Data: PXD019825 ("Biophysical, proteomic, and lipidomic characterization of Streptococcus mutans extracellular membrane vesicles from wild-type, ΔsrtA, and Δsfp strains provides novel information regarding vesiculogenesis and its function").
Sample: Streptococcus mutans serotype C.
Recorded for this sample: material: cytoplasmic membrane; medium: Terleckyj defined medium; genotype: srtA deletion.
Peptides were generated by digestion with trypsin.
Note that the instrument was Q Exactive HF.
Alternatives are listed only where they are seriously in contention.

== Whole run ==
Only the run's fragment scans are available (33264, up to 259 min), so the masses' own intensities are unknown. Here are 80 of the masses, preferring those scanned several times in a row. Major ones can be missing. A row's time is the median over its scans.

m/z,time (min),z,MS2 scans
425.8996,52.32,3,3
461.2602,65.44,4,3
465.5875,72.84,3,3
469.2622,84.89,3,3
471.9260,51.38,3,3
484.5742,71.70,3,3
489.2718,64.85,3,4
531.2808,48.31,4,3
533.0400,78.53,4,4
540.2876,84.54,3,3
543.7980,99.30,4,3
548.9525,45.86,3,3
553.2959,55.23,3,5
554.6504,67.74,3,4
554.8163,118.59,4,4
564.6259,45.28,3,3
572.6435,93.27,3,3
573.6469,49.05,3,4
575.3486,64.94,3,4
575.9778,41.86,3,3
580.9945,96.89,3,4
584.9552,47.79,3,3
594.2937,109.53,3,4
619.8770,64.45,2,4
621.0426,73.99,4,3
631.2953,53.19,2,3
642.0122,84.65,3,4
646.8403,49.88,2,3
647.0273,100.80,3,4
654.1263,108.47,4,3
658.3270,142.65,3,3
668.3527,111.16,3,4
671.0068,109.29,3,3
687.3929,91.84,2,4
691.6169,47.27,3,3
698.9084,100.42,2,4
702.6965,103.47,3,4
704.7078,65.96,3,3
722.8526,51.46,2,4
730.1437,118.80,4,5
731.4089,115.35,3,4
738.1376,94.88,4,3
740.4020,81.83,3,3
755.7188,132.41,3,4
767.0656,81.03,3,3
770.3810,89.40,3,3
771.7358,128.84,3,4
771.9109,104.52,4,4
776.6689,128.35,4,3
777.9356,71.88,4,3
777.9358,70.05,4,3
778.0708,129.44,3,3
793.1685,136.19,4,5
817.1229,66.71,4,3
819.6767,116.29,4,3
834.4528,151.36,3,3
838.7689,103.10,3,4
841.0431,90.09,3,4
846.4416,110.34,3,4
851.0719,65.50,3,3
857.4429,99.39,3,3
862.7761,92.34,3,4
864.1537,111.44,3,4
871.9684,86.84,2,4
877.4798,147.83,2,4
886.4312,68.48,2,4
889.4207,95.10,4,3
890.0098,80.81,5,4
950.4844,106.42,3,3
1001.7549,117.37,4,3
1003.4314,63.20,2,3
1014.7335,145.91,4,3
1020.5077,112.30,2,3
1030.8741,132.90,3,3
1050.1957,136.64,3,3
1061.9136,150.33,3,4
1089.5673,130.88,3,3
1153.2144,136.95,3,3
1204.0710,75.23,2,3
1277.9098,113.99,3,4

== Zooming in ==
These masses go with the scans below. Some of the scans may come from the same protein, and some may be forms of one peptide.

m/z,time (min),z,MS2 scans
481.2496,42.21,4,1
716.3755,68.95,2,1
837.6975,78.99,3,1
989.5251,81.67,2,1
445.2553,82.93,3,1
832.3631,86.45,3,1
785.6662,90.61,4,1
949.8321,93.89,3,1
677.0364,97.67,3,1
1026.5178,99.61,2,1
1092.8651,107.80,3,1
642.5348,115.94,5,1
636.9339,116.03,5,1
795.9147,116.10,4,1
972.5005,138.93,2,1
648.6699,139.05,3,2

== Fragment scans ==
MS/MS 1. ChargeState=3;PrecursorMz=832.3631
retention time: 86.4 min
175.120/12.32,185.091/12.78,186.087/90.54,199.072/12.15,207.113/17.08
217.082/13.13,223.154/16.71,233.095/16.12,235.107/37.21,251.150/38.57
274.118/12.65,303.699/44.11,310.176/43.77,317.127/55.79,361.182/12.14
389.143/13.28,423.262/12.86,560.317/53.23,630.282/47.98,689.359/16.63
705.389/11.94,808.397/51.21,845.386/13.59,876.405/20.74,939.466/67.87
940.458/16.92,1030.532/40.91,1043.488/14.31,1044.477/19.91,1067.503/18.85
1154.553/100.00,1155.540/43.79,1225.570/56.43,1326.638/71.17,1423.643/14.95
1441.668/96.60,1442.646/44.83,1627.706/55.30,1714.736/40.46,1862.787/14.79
Peak labels:
1154.553,y9
1441.668,y12
186.087,b2
1326.638,y11
939.466,y7
1225.570,y10
317.127,b3
1627.706,y13
560.317,y4
310.176,y2
1714.736,y14
251.150,int HL
235.107,int FS
1067.503,y8
207.113,int FS-CO
223.154,int HL-CO
689.359,y5
233.095,int MT
1423.643,y12-H2O
389.143,int SWD
217.082,int TD
423.262,y3
274.118,int SW
199.072,int TD-H2O
Leading candidate: NAMTTDFSWDTASQSYEHLYK
How sure: 99%
From: Glycogen synthase (glgA, Q8CWX0)

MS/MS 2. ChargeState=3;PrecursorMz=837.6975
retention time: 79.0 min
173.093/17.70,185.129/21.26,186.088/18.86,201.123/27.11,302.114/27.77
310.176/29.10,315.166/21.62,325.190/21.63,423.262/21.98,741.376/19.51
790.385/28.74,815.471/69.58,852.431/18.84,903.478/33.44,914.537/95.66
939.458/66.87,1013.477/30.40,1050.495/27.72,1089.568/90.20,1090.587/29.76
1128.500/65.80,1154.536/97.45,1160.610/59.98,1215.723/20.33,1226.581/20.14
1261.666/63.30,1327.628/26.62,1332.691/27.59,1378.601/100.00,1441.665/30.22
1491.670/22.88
Compared with scan 1, the neutral mass is about 16.00 Da heavier. Shared peaks include scan 1's b2, y2, y3, y7, y9 and y12.
Peak labels:
1154.536,y9
939.458,y7
1441.665,y12
310.176,y2
1050.495,y8-NH3
423.262,y3
186.088,b2
852.431,y6
Leading candidate: NAM[Oxidation]TTDFSWDTASQSYEHLYK
How sure: 90%
From: Glycogen synthase (glgA, Q8CWX0)

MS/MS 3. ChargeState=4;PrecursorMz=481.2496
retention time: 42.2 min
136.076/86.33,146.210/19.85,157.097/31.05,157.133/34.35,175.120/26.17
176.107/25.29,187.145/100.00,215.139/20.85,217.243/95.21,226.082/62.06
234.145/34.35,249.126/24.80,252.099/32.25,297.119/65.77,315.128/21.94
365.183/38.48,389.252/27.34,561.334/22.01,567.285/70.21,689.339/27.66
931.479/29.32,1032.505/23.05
Peak labels:
567.285,y10^2
297.119,b3-H2O
226.082,b2-H2O
234.145,y2
931.479,y8
689.339,y6
1032.505,y9
315.128,b3
Leading candidate: ENAIFTITTNKGNHFSK
How sure: 90%
From: Ferredoxin--NADP reductase (SMU_869, Q8DUN5)

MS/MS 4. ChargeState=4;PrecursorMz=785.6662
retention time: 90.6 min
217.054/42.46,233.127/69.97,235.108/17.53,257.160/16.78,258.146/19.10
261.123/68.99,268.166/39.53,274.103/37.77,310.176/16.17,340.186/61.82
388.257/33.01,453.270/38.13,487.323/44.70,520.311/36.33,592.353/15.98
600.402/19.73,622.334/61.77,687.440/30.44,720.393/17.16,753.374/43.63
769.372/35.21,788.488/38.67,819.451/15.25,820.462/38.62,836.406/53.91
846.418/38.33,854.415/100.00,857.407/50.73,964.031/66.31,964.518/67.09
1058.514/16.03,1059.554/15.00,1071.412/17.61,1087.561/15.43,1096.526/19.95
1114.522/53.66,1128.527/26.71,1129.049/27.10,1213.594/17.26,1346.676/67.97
Peak labels:
854.415,b8
233.127,int PY-CO
261.123,int PY
1346.676,y13
964.031,y18^2
340.186,int PLE
622.334,b6
836.406,b8-H2O
1114.522,b10
487.323,y4
753.374,b7
788.488,y7
453.270,int PLEL
388.257,y3
687.440,y6
1096.526,b10-H2O
600.402,y5
258.146,y2-NH3
1213.594,b11
257.160,y2-H2O
Leading candidate: ASHVNIMTPYVPLELKGEGDEATSLVIQK
How sure: 90%
From: a variant or close relative of Ferredoxin--NADP reductase (SMU_869, Q8DUN5)

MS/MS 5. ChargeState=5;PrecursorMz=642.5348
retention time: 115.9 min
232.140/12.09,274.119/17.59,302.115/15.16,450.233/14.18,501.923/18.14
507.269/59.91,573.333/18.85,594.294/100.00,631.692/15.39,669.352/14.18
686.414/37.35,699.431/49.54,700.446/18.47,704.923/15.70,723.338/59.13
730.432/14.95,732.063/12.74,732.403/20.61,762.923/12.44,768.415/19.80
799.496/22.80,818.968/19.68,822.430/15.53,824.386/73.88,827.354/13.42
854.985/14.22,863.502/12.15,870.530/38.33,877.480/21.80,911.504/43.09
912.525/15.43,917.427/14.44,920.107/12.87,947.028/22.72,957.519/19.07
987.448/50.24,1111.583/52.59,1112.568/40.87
Peak labels:
911.504,y16^2
947.028,y17^2
732.403,y19^3 iso1
818.968,y14^2
704.923,y12^2
631.692,y17^3
827.354,b9-H2O
732.063,y19^3
863.502,y7-NH3
Leading candidate: VVIC[Carbamidomethyl]GGGDSAVDWANALDKIAESVTLVHRR
How sure: 60%
From: Ferredoxin--NADP reductase (SMU_869, Q8DUN5), if the peptide is right
Another precursor seems to contribute: GNPTLEVEVYTESGAFGR/3 at m/z 642.65, with y2 232.140, y6 594.294, y7 723.338, y8 824.386, y9 987.448

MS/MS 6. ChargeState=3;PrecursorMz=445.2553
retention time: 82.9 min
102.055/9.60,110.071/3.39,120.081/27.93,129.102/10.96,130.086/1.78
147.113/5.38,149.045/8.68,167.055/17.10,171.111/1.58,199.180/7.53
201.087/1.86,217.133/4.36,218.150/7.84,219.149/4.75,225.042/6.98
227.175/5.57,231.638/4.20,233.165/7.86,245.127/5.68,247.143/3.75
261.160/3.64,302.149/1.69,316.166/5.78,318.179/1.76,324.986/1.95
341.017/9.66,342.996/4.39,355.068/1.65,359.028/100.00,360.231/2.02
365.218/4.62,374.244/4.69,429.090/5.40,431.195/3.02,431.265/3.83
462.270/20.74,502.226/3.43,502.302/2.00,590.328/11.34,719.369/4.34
Peak labels:
120.081,immonium F
462.270,y4
590.328,y6
129.102,y1-H2O
102.055,immonium E
218.150,y2
199.180,a2
316.166,int APF
227.175,b2
147.113,y1
374.244,b3
365.218,y3
719.369,y7
231.638,y4^2
431.265,int LFVA
130.086,y1-NH3
318.179,int FVA
Leading candidate: ILFVAAEGAPFAK
How sure: 99%
From: Glycogen synthase (glgA, Q8CWX0)

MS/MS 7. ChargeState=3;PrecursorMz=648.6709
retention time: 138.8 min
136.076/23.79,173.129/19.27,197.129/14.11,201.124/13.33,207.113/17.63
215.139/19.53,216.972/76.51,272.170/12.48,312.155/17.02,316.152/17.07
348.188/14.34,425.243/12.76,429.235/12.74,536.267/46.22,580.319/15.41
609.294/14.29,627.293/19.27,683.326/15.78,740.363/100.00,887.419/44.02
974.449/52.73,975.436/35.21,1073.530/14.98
Peak labels:
740.363,y7
974.449,y9
536.267,y5
887.419,y8
215.139,a2
173.129,int LS-CO
627.293,b6-H2O
316.152,int SLD
312.155,b3-H2O
683.326,y6
1073.530,y10
348.188,y3
201.124,int LS
425.243,b4-H2O
429.235,int LSLD
Leading candidate: ELSLDSLIVSFGFSTSNK
How sure: 90%
From: Ferredoxin--NADP reductase (SMU_869, Q8DUN5)

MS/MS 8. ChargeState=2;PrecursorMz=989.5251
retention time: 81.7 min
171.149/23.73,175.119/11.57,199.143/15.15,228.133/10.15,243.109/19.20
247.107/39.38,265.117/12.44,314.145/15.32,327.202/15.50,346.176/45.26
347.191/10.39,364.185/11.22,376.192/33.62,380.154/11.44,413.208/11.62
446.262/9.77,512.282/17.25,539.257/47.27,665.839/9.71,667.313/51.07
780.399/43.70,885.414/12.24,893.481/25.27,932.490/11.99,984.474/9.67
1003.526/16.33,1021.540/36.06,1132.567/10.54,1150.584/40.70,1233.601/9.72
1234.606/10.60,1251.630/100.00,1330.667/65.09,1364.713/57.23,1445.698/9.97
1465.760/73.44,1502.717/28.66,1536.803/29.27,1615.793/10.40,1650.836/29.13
Peak labels: no assignments
Leading candidate: not identified
Seems to contain ions of: YTVLGDPTEAC[Carbamidomethyl]LNVVAEK/2 at m/z 989.99, with b2 265.117, y3 347.191, b3 364.185, y4 446.262, y8 932.490, y9 1003.526, y10 1132.567, y12 1330.667, y13 1445.698, y14 1502.717, y15 1615.793

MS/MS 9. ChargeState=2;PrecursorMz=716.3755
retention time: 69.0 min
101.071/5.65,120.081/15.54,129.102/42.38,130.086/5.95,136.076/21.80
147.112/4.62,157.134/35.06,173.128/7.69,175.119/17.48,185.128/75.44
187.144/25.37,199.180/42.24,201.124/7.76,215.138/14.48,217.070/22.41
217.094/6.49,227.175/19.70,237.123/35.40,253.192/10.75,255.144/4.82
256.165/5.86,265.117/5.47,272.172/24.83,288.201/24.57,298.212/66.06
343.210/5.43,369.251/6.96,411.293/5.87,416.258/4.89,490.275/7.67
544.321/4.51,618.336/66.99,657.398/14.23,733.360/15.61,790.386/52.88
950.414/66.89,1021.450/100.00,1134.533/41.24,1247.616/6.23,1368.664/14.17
Peak labels:
1021.450,y10
185.128,b2
618.336,y6
950.414,y9
298.212,b3
790.386,y8
199.180,int II-CO
1134.533,y11
157.134,a2
272.172,y2
227.175,int II
175.119,y1
733.360,y7
120.081,immonium F
490.275,y4
1247.616,y12
411.293,b4
343.210,y3
255.144,y2-NH3
Leading candidate: AIIIAC[Carbamidomethyl]GN[Deamidated]GAFAPR
How sure: 99%
From: Ferredoxin--NADP reductase (SMU_869, Q8DUN5)

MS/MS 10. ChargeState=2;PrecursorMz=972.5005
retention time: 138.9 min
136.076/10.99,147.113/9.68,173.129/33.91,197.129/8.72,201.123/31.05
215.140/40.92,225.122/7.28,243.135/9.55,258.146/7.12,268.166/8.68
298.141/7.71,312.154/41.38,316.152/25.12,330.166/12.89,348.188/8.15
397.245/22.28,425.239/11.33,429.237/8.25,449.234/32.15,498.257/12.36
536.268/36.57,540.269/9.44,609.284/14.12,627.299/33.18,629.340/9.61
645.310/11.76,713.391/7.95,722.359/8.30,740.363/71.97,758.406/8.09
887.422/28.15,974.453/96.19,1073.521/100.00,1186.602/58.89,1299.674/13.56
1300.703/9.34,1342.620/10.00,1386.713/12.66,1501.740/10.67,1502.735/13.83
Same neutral mass as scan 7, in a different charge state and at about the same time. The peaks in common include scan 7's y3, y5, y7, y8, y9 and y10.
Peak labels:
1073.521,y10
974.453,y9
740.363,y7
1186.602,y11
312.154,b3-H2O
215.140,a2
536.268,y5
173.129,int LS-CO
627.299,b6-H2O
449.234,y4
201.123,int LS
887.422,y8
316.152,int SLD
1502.735,y14 iso1
1299.674,y12
330.166,b3
1386.713,y13
645.310,b6
425.239,b4-H2O
1501.740,y14
147.113,y1
243.135,b2
540.269,b5-H2O
722.359,y7-H2O
429.237,int LSLD
348.188,y3
758.406,b7
298.141,int SLD-H2O
225.122,b2-H2O
Leading candidate: ELSLDSLIVSFGFSTSNK
How sure: 99%
From: Ferredoxin--NADP reductase (SMU_869, Q8DUN5)

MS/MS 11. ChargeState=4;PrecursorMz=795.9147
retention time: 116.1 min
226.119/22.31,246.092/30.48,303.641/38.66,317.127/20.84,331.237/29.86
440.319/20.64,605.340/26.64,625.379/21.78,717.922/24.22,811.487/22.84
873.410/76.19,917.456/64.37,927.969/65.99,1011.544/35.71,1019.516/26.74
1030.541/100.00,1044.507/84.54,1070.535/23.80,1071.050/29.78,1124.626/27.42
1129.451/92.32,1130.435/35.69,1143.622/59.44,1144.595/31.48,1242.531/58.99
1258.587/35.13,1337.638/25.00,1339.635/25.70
Peak labels:
1044.507,b11
1011.544,y9
1258.587,b13
1124.626,y10
1019.516,y18^2
811.487,y7
625.379,y5
440.319,b4
Leading candidate: KVVIC[Carbamidomethyl]GGGDSAVDWANALDKIAESVTLVHR
How sure: 60%
From: Ferredoxin--NADP reductase (SMU_869, Q8DUN5), if the peptide is right

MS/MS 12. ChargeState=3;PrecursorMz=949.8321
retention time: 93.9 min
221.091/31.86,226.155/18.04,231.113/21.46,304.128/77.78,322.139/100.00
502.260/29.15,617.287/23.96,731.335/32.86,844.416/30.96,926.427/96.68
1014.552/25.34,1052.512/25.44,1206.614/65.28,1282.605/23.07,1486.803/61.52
Peak labels:
322.139,b3
926.427,y7
304.128,b3-H2O
1206.614,y21^2
221.091,b2
Leading candidate: YGTLPLVHEVGGLRDTVIPYNEFEK at M+1
How sure: 60%
From: Glycogen synthase (glgA, Q8CWX0), if the peptide is right

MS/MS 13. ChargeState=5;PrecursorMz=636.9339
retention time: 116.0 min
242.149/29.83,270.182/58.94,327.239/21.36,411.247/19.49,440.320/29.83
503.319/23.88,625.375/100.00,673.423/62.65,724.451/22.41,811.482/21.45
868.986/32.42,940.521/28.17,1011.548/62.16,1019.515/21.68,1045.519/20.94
Peak labels:
625.375,y5
1011.548,y9
868.986,y16^2
242.149,y6^3
440.320,b4
940.521,y8
724.451,y6
811.482,y7
327.239,b3
411.247,y3
Leading candidate: KVVIC[Carbamidomethyl]GGGDSAVDWANALDKIAESVTLVHR
How sure: 90%
From: Ferredoxin--NADP reductase (SMU_869, Q8DUN5)

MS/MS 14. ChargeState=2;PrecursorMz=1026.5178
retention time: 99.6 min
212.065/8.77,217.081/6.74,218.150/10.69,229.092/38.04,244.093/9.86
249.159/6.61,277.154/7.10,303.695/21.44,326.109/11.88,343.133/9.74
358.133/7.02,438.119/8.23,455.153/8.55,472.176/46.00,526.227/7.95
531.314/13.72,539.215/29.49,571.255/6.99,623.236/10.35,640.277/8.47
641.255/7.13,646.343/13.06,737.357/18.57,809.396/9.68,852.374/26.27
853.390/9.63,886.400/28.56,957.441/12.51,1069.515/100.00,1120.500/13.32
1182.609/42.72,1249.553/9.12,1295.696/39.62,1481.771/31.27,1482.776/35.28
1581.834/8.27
Peak labels:
1069.515,y9
472.176,b4
1182.609,y10
1295.696,y11
229.092,b2
1482.776,y13 iso1
1481.771,y13
539.215,int PYYD
531.314,y5
646.343,y6
326.109,b3-NH3
218.150,y2
244.093,int NE
343.133,b3
809.396,y7
853.390,b8-NH3
212.065,b2-NH3
455.153,b4-NH3
640.277,b6-H2O
641.255,b6-NH3
358.133,int NNE
571.255,b5
Leading candidate: NNNEVSVILPYYDVVDAK
How sure: 99%
From: Glycogen synthase (glgA, Q8CWX0)

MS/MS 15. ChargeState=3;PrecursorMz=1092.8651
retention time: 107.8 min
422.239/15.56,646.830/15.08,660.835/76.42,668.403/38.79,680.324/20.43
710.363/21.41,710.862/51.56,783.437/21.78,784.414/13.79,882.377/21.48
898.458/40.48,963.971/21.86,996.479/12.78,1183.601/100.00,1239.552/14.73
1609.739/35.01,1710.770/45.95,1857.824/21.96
Peak labels: no assignments
Leading candidate: unassigned

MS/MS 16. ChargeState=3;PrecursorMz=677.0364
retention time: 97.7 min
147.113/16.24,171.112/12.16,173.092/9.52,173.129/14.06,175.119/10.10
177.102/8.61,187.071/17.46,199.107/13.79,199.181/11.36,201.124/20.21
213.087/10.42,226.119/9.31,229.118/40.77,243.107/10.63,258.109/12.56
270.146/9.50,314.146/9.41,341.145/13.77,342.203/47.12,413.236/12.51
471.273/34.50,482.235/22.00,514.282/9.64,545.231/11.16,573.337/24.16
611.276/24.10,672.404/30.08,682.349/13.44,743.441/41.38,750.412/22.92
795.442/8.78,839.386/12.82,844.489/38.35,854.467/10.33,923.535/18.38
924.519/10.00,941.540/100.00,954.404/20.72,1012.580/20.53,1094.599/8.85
Peak labels:
941.540,y9
342.203,b3
743.441,y7
229.118,b2
844.489,y8
471.273,y9^2
672.404,y6
573.337,y5
1012.580,y10
201.124,a2
923.535,y9-H2O
187.071,int GE
147.113,y1
199.107,int PT
258.109,int GEA
413.236,int DLIA
171.112,int AV
243.107,int NQ
924.519,y9-NH3
173.092,int AT
270.146,int APT
314.146,int NQA
Leading candidate: IDLIATGFGEAPTAVNQAIK
How sure: 90%
From: Ferredoxin--NADP reductase (SMU_869, Q8DUN5)

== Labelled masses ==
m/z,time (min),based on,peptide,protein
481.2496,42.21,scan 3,ENAIFTITTNKGNHFSK,SMU_869
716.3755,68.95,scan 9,AIIIAC[Carbamidomethyl]GN[Deamidated]GAFAPR,SMU_869
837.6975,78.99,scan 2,NAM[Oxidation]TTDFSWDTASQSYEHLYK,glgA
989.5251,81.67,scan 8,unlabelled,-
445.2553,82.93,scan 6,ILFVAAEGAPFAK,glgA
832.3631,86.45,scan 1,NAMTTDFSWDTASQSYEHLYK,glgA
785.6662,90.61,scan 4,ASHVNIMTPYVPLELKGEGDEATSLVIQK,a variant or close relative of SMU_869
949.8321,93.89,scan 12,YGTLPLVHEVGGLRDTVIPYNEFEK at M+1 (uncertain),"glgA, if the peptide is right"
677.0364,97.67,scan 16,IDLIATGFGEAPTAVNQAIK,SMU_869
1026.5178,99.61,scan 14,NNNEVSVILPYYDVVDAK,glgA
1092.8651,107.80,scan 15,unlabelled,-
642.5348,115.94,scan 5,VVIC[Carbamidomethyl]GGGDSAVDWANALDKIAESVTLVHRR (uncertain),"SMU_869, if the peptide is right"
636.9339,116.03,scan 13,KVVIC[Carbamidomethyl]GGGDSAVDWANALDKIAESVTLVHR,SMU_869
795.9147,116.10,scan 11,KVVIC[Carbamidomethyl]GGGDSAVDWANALDKIAESVTLVHR (uncertain),"SMU_869, if the peptide is right"
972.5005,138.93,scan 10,ELSLDSLIVSFGFSTSNK,SMU_869
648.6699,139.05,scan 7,ELSLDSLIVSFGFSTSNK,SMU_869

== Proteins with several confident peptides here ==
- Scans 1, 2, 6 and 14: 3 peptides of Glycogen synthase (glgA, Q8CWX0). These scans cover residues 3-15, 33-50 and 453-473 of its 476 residues. Scan 12 may belong here too.
- Scans 3, 4, 7, 9, 10, 13 and 16: 6 peptides of Ferredoxin--NADP reductase (SMU_869, Q8DUN5) or of its close relatives. Scans 5 and 11 may belong here too.